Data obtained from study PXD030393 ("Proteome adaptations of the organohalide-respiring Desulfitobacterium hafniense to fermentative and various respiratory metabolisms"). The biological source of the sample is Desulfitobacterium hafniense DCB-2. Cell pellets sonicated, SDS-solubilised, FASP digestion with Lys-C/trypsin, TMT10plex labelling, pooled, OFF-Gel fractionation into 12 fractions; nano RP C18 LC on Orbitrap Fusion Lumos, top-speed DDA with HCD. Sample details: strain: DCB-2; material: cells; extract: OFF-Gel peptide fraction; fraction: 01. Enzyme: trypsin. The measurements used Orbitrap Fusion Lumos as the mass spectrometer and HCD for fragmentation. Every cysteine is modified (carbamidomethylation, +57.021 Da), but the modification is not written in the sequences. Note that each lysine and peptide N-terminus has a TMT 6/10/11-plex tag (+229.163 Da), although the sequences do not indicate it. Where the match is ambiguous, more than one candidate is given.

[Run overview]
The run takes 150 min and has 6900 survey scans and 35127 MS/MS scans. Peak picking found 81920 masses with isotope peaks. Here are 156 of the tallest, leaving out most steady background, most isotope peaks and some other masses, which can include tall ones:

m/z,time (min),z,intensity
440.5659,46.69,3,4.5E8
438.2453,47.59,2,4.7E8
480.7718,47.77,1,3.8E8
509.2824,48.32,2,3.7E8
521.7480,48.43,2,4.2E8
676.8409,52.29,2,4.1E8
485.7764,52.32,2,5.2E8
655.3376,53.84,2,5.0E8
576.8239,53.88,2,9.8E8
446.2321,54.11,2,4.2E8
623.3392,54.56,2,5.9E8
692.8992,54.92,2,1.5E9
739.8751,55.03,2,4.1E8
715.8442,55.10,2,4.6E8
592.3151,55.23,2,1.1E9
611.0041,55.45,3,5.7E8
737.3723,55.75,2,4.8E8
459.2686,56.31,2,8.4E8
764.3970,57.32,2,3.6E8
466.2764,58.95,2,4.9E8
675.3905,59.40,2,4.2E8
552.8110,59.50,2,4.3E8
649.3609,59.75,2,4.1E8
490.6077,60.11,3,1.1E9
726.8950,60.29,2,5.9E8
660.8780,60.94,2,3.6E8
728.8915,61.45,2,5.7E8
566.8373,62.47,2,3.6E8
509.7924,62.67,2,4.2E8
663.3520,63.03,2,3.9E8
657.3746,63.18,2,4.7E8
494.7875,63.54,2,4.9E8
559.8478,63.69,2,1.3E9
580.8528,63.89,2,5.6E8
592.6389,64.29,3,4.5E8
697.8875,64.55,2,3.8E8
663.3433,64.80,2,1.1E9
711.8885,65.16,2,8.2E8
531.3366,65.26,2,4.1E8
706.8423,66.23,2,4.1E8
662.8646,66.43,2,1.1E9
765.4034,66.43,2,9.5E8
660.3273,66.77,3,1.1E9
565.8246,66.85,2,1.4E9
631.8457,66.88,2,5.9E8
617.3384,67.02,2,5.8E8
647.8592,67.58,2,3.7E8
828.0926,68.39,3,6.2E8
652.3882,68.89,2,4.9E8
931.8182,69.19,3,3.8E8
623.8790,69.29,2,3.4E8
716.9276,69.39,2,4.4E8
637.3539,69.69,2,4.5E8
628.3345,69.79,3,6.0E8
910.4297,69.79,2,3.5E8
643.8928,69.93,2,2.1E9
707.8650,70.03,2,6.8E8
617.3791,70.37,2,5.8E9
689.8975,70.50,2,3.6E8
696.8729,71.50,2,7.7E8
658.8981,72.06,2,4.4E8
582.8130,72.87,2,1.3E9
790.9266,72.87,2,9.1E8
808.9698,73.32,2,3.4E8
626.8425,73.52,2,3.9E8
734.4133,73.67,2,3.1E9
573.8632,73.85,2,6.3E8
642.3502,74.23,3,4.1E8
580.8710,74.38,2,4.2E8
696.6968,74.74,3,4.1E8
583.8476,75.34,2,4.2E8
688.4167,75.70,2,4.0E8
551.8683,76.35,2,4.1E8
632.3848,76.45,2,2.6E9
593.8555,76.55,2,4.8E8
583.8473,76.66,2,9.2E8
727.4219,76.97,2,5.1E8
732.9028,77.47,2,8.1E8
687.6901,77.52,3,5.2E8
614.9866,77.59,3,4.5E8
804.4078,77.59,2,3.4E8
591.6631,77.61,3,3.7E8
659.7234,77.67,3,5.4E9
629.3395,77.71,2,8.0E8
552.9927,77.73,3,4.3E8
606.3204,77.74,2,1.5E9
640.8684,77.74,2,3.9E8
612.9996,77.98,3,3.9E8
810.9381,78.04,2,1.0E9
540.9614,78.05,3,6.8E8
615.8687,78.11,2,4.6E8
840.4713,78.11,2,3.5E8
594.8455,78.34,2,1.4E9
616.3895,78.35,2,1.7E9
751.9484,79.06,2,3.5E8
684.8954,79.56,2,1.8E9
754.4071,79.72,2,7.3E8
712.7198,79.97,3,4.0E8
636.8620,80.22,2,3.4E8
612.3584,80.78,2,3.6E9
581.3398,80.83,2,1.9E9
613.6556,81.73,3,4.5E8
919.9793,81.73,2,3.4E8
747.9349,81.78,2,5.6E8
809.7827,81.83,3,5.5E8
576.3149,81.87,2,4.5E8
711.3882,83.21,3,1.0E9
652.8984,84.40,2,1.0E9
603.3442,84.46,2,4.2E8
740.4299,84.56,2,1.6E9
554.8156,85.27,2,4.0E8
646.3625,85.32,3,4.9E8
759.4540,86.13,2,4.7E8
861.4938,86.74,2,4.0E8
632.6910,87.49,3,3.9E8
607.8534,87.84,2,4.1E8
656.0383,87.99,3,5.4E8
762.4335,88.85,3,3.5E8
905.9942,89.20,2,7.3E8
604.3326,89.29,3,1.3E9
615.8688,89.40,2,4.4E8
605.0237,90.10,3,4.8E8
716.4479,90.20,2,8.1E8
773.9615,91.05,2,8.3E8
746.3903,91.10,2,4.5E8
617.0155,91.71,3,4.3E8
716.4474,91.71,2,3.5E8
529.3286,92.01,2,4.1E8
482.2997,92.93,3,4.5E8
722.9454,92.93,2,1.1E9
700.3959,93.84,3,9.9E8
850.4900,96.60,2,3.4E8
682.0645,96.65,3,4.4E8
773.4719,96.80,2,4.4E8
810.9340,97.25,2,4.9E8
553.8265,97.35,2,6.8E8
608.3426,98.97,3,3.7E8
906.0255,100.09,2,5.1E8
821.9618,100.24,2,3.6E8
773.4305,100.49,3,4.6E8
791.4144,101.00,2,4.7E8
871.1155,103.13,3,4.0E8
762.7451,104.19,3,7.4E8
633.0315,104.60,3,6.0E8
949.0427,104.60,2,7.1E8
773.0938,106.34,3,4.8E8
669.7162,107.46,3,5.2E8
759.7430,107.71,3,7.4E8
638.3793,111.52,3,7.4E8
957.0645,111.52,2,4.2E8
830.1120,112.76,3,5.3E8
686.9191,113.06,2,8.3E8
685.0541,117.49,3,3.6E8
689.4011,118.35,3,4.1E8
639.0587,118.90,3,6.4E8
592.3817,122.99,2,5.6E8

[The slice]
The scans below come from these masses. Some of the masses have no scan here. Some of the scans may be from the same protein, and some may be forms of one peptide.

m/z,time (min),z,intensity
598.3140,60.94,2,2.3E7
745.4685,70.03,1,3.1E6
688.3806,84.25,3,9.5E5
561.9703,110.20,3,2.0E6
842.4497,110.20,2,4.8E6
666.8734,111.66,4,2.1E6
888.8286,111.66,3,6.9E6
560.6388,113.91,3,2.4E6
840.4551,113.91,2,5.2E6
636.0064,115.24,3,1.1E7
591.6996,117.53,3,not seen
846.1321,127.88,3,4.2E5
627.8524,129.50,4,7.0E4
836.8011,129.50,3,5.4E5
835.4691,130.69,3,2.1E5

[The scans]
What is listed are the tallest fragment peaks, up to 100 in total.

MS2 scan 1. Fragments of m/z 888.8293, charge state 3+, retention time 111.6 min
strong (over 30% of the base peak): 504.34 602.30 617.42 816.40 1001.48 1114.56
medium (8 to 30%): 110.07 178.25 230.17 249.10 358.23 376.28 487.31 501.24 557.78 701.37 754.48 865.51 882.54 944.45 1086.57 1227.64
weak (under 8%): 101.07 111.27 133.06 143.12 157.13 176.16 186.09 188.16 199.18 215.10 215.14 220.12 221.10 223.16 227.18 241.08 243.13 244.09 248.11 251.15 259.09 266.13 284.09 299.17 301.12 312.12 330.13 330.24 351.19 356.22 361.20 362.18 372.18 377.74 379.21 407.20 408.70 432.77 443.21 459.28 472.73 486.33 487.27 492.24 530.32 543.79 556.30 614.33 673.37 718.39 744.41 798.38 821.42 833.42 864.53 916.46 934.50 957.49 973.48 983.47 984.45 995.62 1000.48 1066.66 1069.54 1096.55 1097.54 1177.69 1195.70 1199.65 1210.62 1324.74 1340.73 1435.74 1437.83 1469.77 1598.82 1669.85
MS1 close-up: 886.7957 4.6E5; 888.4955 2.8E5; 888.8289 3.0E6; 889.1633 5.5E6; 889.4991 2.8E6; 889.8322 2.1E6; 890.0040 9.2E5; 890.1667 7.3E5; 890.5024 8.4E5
Putative peptide: QEDVDQGILLEEAIQHLQK
Certainty: firm, 99%
Protein: Exonuclease RNase T and DNA polymerase III (Dhaf_2950, B8FYQ0)
Fragment assignments: 376.28 = y1; 504.34 = y2; 617.42 = y3; 754.48 = y4; 377.74 = y4++; 882.54 = y5; 995.62 = y6; 1066.66 = y7; 1195.70 = y8; 1324.74 = y9; 1437.83 = y10; 358.23 = b1; 487.27 = b2; 602.30 = b3; 701.37 = b4; 816.40 = b5; 944.45 = b6; 1001.48 = b7; 1114.56 = b8; 1227.64 = b9; 1340.73 = b10; 1469.77 = b11; 1598.82 = b12; 1669.85 = b13; 486.33 = y2-H2O; 487.31 = y2-NH3; 865.51 = y5-NH3; 1177.69 = y8-H2O; 798.38 = b5-H2O; 983.47 = b7-H2O; 984.45 = b7-NH3; 1096.55 = b8-H2O; 1097.54 = b8-NH3; 1210.62 = b9-NH3; 330.24 = a1; 459.28 = a2; 673.37 = a4; 916.46 = a6; 973.48 = a7; 1086.57 = a8; 1199.65 = a9; 186.09 = internal QG; 199.18 = internal IL-CO; 215.10 = internal DV; 215.14 = internal LE-CO; 223.16 = internal HL-CO; 227.18 = internal IL; 241.08 = internal EE-H2O; 243.13 = internal LE; 244.09 = internal DQ; 251.15 = internal HL; 259.09 = internal EE; 266.13 = internal QH; 299.17 = internal QGI; 301.12 = internal DQG; 330.13 = internal DVD; 356.22 = internal LLE; 372.18 = internal LEE; 379.21 = internal IQH; 443.21 = internal LEEA; 101.07 = imm(Q); 110.07 = imm(H); 230.17 = whole tag

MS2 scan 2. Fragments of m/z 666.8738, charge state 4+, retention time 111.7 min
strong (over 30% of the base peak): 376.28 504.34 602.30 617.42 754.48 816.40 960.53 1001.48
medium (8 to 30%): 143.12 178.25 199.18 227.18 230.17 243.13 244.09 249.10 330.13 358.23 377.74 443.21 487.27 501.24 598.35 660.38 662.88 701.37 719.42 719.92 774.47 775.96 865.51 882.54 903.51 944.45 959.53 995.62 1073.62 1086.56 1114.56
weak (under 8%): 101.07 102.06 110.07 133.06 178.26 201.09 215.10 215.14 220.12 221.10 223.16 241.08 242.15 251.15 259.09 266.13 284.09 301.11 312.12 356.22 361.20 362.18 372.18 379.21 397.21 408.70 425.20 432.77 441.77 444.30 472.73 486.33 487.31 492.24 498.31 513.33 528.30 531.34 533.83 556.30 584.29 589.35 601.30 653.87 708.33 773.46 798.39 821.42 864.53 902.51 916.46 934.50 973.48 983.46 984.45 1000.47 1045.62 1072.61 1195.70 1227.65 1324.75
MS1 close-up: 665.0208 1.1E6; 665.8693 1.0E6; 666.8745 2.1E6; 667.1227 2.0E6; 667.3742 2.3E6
The same neutral mass as scan 1, at another charge and at about the same time. Recurring here: that scan's y2, y3, y4, y4++, y5, y6, y8 and y9.
Putative peptide: QEDVDQGILLEEAIQHLQK
Certainty: firm, 99%
Protein: Exonuclease RNase T and DNA polymerase III (Dhaf_2950, B8FYQ0)
Fragment assignments: 376.28 = y1; 504.34 = y2; 617.42 = y3; 754.48 = y4; 377.74 = y4++; 882.54 = y5; 441.77 = y5++; 995.62 = y6; 498.31 = y6++; 533.83 = y7++; 1195.70 = y8; 598.35 = y8++; 1324.75 = y9; 662.88 = y9++; 719.42 = y10++; 775.96 = y11++; 358.23 = b1; 487.27 = b2; 602.30 = b3; 701.37 = b4; 816.40 = b5; 944.45 = b6; 1001.48 = b7; 1114.56 = b8; 1227.65 = b9; 486.33 = y2-H2O; 487.31 = y2-NH3; 865.51 = y5-NH3; 589.35 = y8-H2O++; 653.87 = y9-H2O++; 584.29 = b3-H2O; 798.39 = b5-H2O; 983.46 = b7-H2O; 984.45 = b7-NH3; 916.46 = a6; 973.48 = a7; 1086.56 = a8; 199.18 = internal IL-CO; 201.09 = internal EA; 215.10 = internal DV; 215.14 = internal LE-CO; 223.16 = internal HL-CO; 227.18 = internal IL; 241.08 = internal EE-H2O; 242.15 = internal IQ; 243.13 = internal LE; 244.09 = internal DQ; 251.15 = internal HL; 259.09 = internal EE; 266.13 = internal QH; 301.11 = internal DQG; 330.13 = internal DVD; 356.22 = internal LLE; 372.18 = internal LEE; 379.21 = internal IQH; 443.21 = internal LEEA; 101.07 = imm(Q); 102.06 = imm(E); 110.07 = imm(H); 230.17 = whole tag; 719.92 = y10++ isotope

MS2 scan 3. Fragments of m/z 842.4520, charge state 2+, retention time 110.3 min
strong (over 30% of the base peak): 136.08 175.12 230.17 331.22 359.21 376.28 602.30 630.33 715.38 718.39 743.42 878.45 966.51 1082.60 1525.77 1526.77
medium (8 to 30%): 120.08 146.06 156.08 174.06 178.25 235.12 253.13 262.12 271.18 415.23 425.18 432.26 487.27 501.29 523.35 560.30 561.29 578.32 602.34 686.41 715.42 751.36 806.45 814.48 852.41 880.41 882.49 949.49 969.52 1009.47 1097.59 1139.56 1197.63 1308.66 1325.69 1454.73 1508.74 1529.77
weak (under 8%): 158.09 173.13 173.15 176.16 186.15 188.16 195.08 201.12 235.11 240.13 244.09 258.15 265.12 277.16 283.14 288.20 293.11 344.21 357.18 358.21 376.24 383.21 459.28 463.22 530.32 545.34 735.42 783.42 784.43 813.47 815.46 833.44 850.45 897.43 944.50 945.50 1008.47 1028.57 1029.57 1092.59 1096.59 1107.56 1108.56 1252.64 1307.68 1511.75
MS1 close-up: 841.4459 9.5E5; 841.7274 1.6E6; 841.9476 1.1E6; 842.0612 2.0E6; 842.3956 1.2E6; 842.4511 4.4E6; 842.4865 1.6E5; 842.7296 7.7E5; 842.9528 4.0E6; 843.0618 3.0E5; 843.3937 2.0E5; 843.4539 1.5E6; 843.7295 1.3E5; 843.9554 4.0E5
Putative peptide: EQDIYAW[Trp->Kynurenin]IGSLR
Certainty: good, 90%
Protein: Tryptophan synthase alpha chain (trpA, B8FVH7)
Fragment assignments: 175.12 = y1; 288.20 = y2; 432.26 = y4; 545.34 = y5; 735.42 = y6; 806.45 = y7; 969.52 = y8; 1082.60 = y9; 1197.63 = y10; 1325.69 = y11; 359.21 = b1; 487.27 = b2; 602.30 = b3; 715.38 = b4; 878.45 = b5; 949.49 = b6; 1139.56 = b7; 1252.64 = b8; 158.09 = y1-NH3; 271.18 = y2-NH3; 358.21 = y3-NH3; 415.23 = y4-NH3; 718.39 = y6-NH3; 1307.68 = y11-H2O; 1308.66 = y11-NH3; 331.22 = a1; 459.28 = a2; 850.45 = a5; 833.44 = prec-H2O++; 173.13 = internal SL-CO; 201.12 = internal SL; 235.11 = internal YA; 240.13 = internal IGS-H2O; 244.09 = internal QD; 258.15 = internal IGS; 262.12 = internal AW[Trp->Kynurenin]; 277.16 = internal IY; 357.18 = internal QDI; 425.18 = internal YAW[Trp->Kynurenin]; 463.22 = internal DIYA; 136.08 = imm(Y); 230.17 = whole tag

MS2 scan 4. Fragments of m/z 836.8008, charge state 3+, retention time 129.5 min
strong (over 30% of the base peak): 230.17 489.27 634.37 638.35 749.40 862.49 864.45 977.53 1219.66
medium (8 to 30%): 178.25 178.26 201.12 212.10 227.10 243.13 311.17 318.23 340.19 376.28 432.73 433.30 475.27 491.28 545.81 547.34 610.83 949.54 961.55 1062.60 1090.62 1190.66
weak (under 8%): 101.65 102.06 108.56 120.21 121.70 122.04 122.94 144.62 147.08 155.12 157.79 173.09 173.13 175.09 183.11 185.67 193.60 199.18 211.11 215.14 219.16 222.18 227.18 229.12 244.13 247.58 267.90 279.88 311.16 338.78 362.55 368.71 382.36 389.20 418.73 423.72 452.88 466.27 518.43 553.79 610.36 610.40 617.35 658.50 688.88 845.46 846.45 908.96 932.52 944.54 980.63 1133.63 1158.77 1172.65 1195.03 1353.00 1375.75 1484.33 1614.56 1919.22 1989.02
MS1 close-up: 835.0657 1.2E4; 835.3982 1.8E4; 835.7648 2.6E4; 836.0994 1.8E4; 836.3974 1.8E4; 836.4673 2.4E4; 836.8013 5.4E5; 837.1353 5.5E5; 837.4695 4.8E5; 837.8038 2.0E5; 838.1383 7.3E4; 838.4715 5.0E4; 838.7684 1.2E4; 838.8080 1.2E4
Putative peptide: AW[Trp->Kynurenin]FPEIIEVGATVLDSNGK
Certainty: good, 90%
Protein: Exonuclease RNase T and DNA polymerase III (Dhaf_2950, B8FYQ0)
Fragment assignments: 376.28 = y1; 433.30 = y2; 547.34 = y3; 634.37 = y4; 749.40 = y5; 862.49 = y6; 961.55 = y7; 1062.60 = y8; 1133.63 = y9; 1190.66 = y10; 491.28 = b2; 638.35 = b3; 864.45 = b5; 977.53 = b6; 1090.62 = b7; 1219.66 = b8; 1375.75 = b10; 617.35 = y4-NH3; 845.46 = y6-NH3; 944.54 = y7-NH3; 1172.65 = y10-H2O; 610.36 = a3; 949.54 = a6; 173.09 = internal AT; 173.13 = internal TV-CO; 183.11 = internal TV-H2O; 199.18 = internal II-CO; 201.12 = internal TV; 211.11 = internal EV-H2O; 215.14 = internal EI-CO; 227.10 = internal PE; 227.18 = internal II; 229.12 = internal EV; 243.13 = internal EI; 340.19 = internal PEI; 102.06 = imm(E); 230.17 = whole tag

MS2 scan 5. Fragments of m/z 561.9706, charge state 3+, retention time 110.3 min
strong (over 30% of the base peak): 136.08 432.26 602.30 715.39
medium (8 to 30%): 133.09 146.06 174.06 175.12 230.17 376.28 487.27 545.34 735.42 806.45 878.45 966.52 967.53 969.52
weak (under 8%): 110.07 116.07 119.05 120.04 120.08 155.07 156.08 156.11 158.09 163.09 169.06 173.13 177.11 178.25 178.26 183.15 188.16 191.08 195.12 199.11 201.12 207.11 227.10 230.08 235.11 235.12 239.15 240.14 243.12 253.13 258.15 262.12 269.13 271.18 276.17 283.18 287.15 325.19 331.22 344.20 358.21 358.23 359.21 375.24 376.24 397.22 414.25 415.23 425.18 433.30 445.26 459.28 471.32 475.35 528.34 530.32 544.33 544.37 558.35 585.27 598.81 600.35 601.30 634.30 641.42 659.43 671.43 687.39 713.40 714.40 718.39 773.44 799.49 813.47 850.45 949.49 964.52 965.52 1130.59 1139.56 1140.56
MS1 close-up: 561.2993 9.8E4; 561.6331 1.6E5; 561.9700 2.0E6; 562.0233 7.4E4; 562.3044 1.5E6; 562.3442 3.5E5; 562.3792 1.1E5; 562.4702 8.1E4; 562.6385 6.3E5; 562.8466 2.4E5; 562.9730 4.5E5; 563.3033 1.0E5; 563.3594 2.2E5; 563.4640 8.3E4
The same neutral mass as scan 3, at another charge and at about the same time. Shared peaks include scan 3's b6, b7, y1, y4, y5, y6, y7 and y8.
Putative peptide: EQDIYAW[Trp->Kynurenin]IGSLR
Certainty: good, 90%
Protein: Tryptophan synthase alpha chain (trpA, B8FVH7)
Fragment assignments: 175.12 = y1; 375.24 = y3; 432.26 = y4; 545.34 = y5; 735.42 = y6; 806.45 = y7; 969.52 = y8; 359.21 = b1; 487.27 = b2; 602.30 = b3; 715.39 = b4; 878.45 = b5; 949.49 = b6; 1139.56 = b7; 158.09 = y1-NH3; 271.18 = y2-NH3; 358.21 = y3-NH3; 414.25 = y4-H2O; 415.23 = y4-NH3; 718.39 = y6-NH3; 585.27 = b3-NH3; 331.22 = a1; 459.28 = a2; 687.39 = a4; 850.45 = a5; 173.13 = internal SL-CO; 201.12 = internal SL; 207.11 = internal YA-CO; 235.11 = internal YA; 240.14 = internal IGS-H2O; 258.15 = internal IGS; 262.12 = internal AW[Trp->Kynurenin]; 425.18 = internal YAW[Trp->Kynurenin]; 136.08 = imm(Y); 230.17 = whole tag

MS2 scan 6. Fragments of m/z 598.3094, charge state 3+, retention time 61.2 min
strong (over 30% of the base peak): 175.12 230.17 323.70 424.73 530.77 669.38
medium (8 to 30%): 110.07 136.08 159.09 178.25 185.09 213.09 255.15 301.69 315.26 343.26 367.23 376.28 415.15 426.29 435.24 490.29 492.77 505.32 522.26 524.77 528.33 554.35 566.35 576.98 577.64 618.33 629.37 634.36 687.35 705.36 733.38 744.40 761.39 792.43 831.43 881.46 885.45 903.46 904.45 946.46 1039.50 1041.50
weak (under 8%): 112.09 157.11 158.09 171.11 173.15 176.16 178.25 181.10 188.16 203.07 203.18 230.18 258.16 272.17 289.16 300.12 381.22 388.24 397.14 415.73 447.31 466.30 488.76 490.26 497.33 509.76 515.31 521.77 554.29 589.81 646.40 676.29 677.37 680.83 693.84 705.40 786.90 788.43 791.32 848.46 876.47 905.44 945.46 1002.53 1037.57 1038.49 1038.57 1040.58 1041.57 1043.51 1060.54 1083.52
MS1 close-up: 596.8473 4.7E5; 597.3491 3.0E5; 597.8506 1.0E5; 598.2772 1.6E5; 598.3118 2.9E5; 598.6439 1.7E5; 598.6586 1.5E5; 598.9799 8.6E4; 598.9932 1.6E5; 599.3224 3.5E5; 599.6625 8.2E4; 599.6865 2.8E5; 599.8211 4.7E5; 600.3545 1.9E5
Putative peptide: LM[Oxidation]AGDPDSDTTLRR
Certainty: firm, 99%
Protein: Tryptophan synthase alpha chain (trpA, B8FVH7)
Fragment assignments: 175.12 = y1; 646.40 = y5; 323.70 = y5++; 381.22 = y6++; 848.46 = y7; 424.73 = y7++; 1060.54 = y9; 530.77 = y9++; 343.26 = b1; 490.29 = b2; 733.38 = b5; 945.46 = b7; 157.11 = y1-H2O; 158.09 = y1-NH3; 426.29 = y3-H2O; 528.33 = y4-NH3; 629.37 = y5-NH3; 744.40 = y6-NH3; 831.43 = y7-NH3; 415.73 = y7-H2O++; 946.46 = y8-NH3; 1043.51 = y9-NH3; 521.77 = y9-H2O++; 522.26 = y9-NH3++; 497.33 = b3-CH4SO; 554.35 = b4-CH4SO; 669.38 = b5-CH4SO; 881.46 = b7-CH4SO; 1083.52 = b9-CH4SO; 315.26 = a1; 576.98 = prec-CH4SO+++; 300.12 = internal PDS; 415.15 = internal DPDS; 112.09 = imm(R-NH3); 230.17 = whole tag

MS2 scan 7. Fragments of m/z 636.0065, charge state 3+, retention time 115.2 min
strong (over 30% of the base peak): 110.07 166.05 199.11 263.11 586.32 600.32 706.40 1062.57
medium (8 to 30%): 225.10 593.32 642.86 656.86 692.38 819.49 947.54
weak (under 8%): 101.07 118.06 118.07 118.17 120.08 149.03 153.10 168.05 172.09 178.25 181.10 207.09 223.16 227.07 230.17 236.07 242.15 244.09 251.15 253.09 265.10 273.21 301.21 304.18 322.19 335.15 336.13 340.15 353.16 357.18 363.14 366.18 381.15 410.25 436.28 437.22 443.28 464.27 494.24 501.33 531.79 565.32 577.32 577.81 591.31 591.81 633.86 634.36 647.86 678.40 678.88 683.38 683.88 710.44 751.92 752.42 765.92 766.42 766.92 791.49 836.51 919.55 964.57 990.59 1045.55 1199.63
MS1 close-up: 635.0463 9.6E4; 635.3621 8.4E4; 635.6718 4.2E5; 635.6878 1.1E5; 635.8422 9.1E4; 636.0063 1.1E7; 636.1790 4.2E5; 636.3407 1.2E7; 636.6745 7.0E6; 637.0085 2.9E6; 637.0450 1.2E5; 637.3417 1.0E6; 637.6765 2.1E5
Putative peptide: AYELLQDHLAFIPM[Oxidation]
Certainty: firm, 99%
Protein: Tryptophan synthase alpha chain (trpA, B8FVH7)
Fragment assignments: 166.05 = y1; 263.11 = y2; 301.21 = b1; 464.27 = b2; 593.32 = b3; 706.40 = b4; 819.49 = b5; 947.54 = b6; 1062.57 = b7; 1199.63 = b8; 600.32 = b8++; 656.86 = b9++; 692.38 = b10++; 765.92 = b11++; 199.11 = y2-CH4SO; 1045.55 = b7-NH3; 591.31 = b8-H2O++; 591.81 = b8-NH3++; 647.86 = b9-H2O++; 683.38 = b10-H2O++; 273.21 = a1; 436.28 = a2; 565.32 = a3; 678.40 = a4; 791.49 = a5; 919.55 = a6; 223.16 = internal HL-CO; 225.10 = internal DH-CO; 242.15 = internal LQ; 244.09 = internal QD; 251.15 = internal HL; 253.09 = internal DH; 322.19 = internal HLA; 357.18 = internal LQD; 366.18 = internal DHL; 381.15 = internal QDH; 437.22 = internal DHLA; 494.24 = internal LQDH; 101.07 = imm(Q); 110.07 = imm(H); 120.08 = imm(F); 230.17 = whole tag; 683.88 = b10-H2O++ isotope; 766.42 = b11++ isotope; 766.92 = b11++ 2nd isotope

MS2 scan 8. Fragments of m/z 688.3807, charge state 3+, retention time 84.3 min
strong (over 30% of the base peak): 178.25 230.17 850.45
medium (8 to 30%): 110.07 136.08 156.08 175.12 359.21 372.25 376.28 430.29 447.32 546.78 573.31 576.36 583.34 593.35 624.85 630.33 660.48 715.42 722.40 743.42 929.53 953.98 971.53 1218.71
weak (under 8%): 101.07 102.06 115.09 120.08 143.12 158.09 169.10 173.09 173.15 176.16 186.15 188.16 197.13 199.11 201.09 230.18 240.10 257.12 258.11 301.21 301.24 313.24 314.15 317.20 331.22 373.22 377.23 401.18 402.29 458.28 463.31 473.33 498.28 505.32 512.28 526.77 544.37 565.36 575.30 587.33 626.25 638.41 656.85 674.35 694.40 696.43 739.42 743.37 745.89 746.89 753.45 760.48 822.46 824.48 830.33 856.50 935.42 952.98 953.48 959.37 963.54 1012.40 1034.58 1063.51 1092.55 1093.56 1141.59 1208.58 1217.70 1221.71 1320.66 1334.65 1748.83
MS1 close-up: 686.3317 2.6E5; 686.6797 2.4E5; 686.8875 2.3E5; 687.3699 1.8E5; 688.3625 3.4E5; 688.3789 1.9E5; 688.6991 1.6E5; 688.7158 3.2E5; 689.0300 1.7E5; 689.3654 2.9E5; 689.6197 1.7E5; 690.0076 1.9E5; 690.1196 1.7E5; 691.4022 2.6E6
Putative peptide: AAPNLGAN[Deamidated]GSGYALAEK
Certainty: good, 90%
Protein: HI0933 family protein (Dhaf_4030, B8FT24)
Fragment assignments: 376.28 = y1; 505.32 = y2; 576.36 = y3; 760.48 = y5; 301.21 = b1; 372.25 = b2; 583.34 = b4; 696.43 = b5; 753.45 = b6; 824.48 = b7; 963.54 = y7-NH3; 102.06 = imm(E); 136.08 = imm(Y); 230.17 = whole tag

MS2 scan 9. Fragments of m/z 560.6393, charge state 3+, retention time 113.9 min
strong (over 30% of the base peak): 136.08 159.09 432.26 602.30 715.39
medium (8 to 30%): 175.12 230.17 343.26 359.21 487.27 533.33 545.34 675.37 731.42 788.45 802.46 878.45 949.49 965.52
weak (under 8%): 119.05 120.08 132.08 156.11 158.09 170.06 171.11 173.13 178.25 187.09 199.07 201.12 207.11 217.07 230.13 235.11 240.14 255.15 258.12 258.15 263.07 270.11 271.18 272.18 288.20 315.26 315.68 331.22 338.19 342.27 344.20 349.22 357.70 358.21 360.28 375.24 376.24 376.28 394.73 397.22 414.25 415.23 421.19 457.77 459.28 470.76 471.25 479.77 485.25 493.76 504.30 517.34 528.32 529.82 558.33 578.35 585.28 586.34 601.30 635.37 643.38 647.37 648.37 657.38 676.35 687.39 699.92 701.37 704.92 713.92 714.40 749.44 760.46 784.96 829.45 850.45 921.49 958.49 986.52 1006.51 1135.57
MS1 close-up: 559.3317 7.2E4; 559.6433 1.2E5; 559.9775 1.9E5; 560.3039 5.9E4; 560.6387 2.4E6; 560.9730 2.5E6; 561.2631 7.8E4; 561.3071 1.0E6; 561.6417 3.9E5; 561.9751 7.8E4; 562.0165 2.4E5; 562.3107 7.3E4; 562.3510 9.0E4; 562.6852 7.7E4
Against scan 3, this peptide measures about 3.99 Da lighter. Recurring here: that scan's b3, b4, b5, b6, y1, y2, y4 and y5. Shifted by that mass: that scan's b7 to 1135.57, y6 to 731.42, y7 to 802.46, y8 to 965.52.
Putative peptide: EQDIYAWIGSLR
Certainty: firm, 99%
Protein: Tryptophan synthase alpha chain (trpA, B8FVH7)
Fragment assignments: 175.12 = y1; 288.20 = y2; 375.24 = y3; 432.26 = y4; 545.34 = y5; 731.42 = y6; 802.46 = y7; 965.52 = y8; 359.21 = b1; 487.27 = b2; 602.30 = b3; 715.39 = b4; 878.45 = b5; 949.49 = b6; 1135.57 = b7; 158.09 = y1-NH3; 271.18 = y2-NH3; 358.21 = y3-NH3; 414.25 = y4-H2O; 415.23 = y4-NH3; 528.32 = y5-NH3; 714.40 = y6-NH3; 357.70 = y6-NH3++; 585.28 = b3-NH3; 331.22 = a1; 459.28 = a2; 687.39 = a4; 850.45 = a5; 921.49 = a6; 171.11 = internal IG; 173.13 = internal SL-CO; 201.12 = internal SL; 207.11 = internal YA-CO; 230.13 = internal AW-CO; 235.11 = internal YA; 240.14 = internal IGS-H2O; 258.12 = internal AW; 258.15 = internal IGS; 421.19 = internal YAW; 136.08 = imm(Y); 159.09 = imm(W); 230.17 = whole tag

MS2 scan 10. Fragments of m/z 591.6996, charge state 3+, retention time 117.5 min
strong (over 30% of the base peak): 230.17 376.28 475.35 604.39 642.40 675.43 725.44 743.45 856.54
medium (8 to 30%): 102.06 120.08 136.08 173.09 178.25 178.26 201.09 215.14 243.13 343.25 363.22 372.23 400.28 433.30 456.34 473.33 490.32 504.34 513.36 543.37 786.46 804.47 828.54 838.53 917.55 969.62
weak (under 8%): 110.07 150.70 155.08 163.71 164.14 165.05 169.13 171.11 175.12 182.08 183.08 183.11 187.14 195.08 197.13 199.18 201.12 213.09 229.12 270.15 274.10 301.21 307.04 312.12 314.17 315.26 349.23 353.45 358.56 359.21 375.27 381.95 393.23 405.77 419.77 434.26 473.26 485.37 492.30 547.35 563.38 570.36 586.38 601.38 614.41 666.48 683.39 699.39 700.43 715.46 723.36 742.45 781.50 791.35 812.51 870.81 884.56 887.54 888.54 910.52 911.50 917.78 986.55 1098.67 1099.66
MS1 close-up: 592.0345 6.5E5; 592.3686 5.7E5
Putative peptide: LGIETILEAEVK
Certainty: firm, 99%
Protein: HI0933 family protein (Dhaf_4030, B8FT24)
Fragment assignments: 376.28 = y1; 475.35 = y2; 604.39 = y3; 675.43 = y4; 804.47 = y5; 917.55 = y6; 343.25 = b1; 400.28 = b2; 513.36 = b3; 642.40 = b4; 743.45 = b5; 856.54 = b6; 969.62 = b7; 1098.67 = b8; 586.38 = y3-H2O; 786.46 = y5-H2O; 725.44 = b5-H2O; 838.53 = b6-H2O; 315.26 = a1; 485.37 = a3; 614.41 = a4; 715.46 = a5; 828.54 = a6; 171.11 = internal GI; 173.09 = internal EA-CO; 183.08 = internal EA-H2O; 187.14 = internal TI-CO; 197.13 = internal TI-H2O; 201.09 = internal EA; 201.12 = internal EV-CO; 215.14 = internal TI; 229.12 = internal EV; 243.13 = internal IE; 314.17 = internal LEA; 102.06 = imm(E); 230.17 = whole tag; 1099.66 = b8 isotope

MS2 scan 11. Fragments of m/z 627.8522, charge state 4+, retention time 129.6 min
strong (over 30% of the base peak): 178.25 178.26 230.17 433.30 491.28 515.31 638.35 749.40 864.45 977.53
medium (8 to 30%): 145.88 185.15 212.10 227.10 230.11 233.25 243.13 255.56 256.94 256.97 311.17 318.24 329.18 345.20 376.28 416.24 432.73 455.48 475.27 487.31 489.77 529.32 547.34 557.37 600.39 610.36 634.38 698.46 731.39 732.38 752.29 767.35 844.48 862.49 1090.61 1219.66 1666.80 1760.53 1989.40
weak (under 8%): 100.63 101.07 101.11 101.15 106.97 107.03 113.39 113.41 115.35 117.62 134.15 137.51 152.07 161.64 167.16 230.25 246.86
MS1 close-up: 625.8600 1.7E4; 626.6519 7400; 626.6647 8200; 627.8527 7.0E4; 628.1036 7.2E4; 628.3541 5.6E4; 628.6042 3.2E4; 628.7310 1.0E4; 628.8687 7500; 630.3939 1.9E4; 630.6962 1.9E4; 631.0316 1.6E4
The same neutral mass as scan 4, in a different charge state and at about the same time. Recurring here: that scan's b7, b8, y1, y2, y3, y4, y5 and y6.
Putative peptide: AW[Trp->Kynurenin]FPEIIEVGATVLDSNGK
Certainty: good, 90%
Protein: Exonuclease RNase T and DNA polymerase III (Dhaf_2950, B8FYQ0)
Fragment assignments: 376.28 = y1; 433.30 = y2; 547.34 = y3; 634.38 = y4; 749.40 = y5; 862.49 = y6; 491.28 = b2; 638.35 = b3; 864.45 = b5; 977.53 = b6; 1090.61 = b7; 1219.66 = b8; 731.39 = y5-H2O; 732.38 = y5-NH3; 844.48 = y6-H2O; 610.36 = a3; 212.10 = internal GAT-H2O; 230.11 = internal GAT; 329.18 = internal VGAT; 230.17 = whole tag

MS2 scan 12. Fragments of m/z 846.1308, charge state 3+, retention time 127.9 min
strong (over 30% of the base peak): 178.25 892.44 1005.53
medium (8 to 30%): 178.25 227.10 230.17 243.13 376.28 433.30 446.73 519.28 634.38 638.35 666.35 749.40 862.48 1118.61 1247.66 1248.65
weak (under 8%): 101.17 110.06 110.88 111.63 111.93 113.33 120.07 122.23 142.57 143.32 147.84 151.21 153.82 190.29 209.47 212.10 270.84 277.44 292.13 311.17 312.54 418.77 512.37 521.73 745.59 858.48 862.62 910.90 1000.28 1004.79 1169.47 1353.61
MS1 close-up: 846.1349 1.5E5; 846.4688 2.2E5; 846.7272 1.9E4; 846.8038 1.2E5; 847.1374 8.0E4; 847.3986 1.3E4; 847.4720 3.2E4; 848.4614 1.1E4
Relative to scan 4, the neutral mass is about 27.99 Da heavier. Shared peaks include that scan's y1, y2, y4, y5 and y6. Shifted by that mass: that scan's b2 to 519.28, b3 to 666.35, b5 to 892.44, b6 to 1005.53, b7 to 1118.61.
Putative peptide: AW[Dioxidation]FPEIIEVGATVLDSNGK
Certainty: good, 90%
Protein: Exonuclease RNase T and DNA polymerase III (Dhaf_2950, B8FYQ0)
Fragment assignments: 376.28 = y1; 433.30 = y2; 634.38 = y4; 749.40 = y5; 862.48 = y6; 519.28 = b2; 666.35 = b3; 892.44 = b5; 1005.53 = b6; 1118.61 = b7; 1247.66 = b8; 638.35 = a3; 227.10 = internal PE; 243.13 = internal EI; 230.17 = whole tag; 1248.65 = b8 isotope

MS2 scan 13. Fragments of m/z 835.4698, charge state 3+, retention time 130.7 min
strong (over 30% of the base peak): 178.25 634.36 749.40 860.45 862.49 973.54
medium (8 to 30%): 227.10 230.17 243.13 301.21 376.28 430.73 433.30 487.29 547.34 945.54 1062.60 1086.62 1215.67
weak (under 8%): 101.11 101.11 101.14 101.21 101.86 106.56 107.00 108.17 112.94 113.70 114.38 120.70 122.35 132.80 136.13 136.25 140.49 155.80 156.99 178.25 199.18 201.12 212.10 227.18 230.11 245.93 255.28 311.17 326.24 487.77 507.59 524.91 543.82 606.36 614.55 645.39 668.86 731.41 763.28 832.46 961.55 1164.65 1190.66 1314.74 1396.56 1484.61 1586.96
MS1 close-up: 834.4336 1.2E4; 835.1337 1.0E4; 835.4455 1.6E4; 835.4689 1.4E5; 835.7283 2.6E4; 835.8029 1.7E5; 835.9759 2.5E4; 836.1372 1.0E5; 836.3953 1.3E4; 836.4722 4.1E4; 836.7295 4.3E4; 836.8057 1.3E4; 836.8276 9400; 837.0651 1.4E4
Against scan 11, the neutral mass is about 3.99 Da lighter. Shared peaks include scan 11's y1, y2, y3, y5 and y6. Moved by the same mass: that scan's b2 to 487.29, b3 to 634.36, b5 to 860.45, b6 to 973.54, b7 to 1086.62.
Putative peptide: AWFPEIIEVGATVLDSNGK
Certainty: firm, 99%
Protein: Exonuclease RNase T and DNA polymerase III (Dhaf_2950, B8FYQ0)
Fragment assignments: 376.28 = y1; 433.30 = y2; 547.34 = y3; 749.40 = y5; 862.49 = y6; 961.55 = y7; 1062.60 = y8; 1190.66 = y10; 301.21 = b1; 487.29 = b2; 634.36 = b3; 731.41 = b4; 860.45 = b5; 973.54 = b6; 1086.62 = b7; 1215.67 = b8; 1314.74 = b9; 606.36 = a3; 832.46 = a5; 945.54 = a6; 199.18 = internal II-CO; 201.12 = internal TV; 212.10 = internal GAT-H2O; 227.10 = internal PE; 227.18 = internal II; 230.11 = internal GAT; 243.13 = internal EI; 230.17 = whole tag

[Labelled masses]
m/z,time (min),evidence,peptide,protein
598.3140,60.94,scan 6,LM[Oxidation]AGDPDSDTTLRR,trpA
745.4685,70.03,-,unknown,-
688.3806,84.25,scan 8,AAPNLGAN[Deamidated]GSGYALAEK,HI0933 family protein (B8FT24)
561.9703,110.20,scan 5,EQDIYAW[Trp->Kynurenin]IGSLR,trpA
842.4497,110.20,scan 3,EQDIYAW[Trp->Kynurenin]IGSLR,trpA
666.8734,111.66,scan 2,QEDVDQGILLEEAIQHLQK,Exonuclease RNase T and DNA polymerase III (B8FYQ0)
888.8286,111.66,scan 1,QEDVDQGILLEEAIQHLQK,Exonuclease RNase T and DNA polymerase III (B8FYQ0)
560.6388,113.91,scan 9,EQDIYAWIGSLR,trpA
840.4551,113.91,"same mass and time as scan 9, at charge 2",EQDIYAWIGSLR,trpA
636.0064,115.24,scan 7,AYELLQDHLAFIPM[Oxidation],trpA
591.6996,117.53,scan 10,LGIETILEAEVK,HI0933 family protein (B8FT24)
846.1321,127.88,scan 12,AW[Dioxidation]FPEIIEVGATVLDSNGK,Exonuclease RNase T and DNA polymerase III (B8FYQ0)
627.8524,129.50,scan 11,AW[Trp->Kynurenin]FPEIIEVGATVLDSNGK,Exonuclease RNase T and DNA polymerase III (B8FYQ0)
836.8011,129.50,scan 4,AW[Trp->Kynurenin]FPEIIEVGATVLDSNGK,Exonuclease RNase T and DNA polymerase III (B8FYQ0)
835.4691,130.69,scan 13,AWFPEIIEVGATVLDSNGK,Exonuclease RNase T and DNA polymerase III (B8FYQ0)

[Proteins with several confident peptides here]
- Scans 1, 2, 4, 11, 12 and 13: 2 peptides of Exonuclease RNase T and DNA polymerase III (Dhaf_2950, B8FYQ0). These scans cover residues 21-39 and 70-88 of its 209 residues.
- Scans 3, 5, 6, 7 and 9: 3 peptides of Tryptophan synthase alpha chain (trpA, B8FVH7). These scans cover residues 29-42, 149-162 and 266-277 of its 288 residues.
- Scans 8 and 10: 2 peptides of HI0933 family protein (Dhaf_4030, B8FT24). These scans cover residues 125-136 and 168-184 of its 414 residues.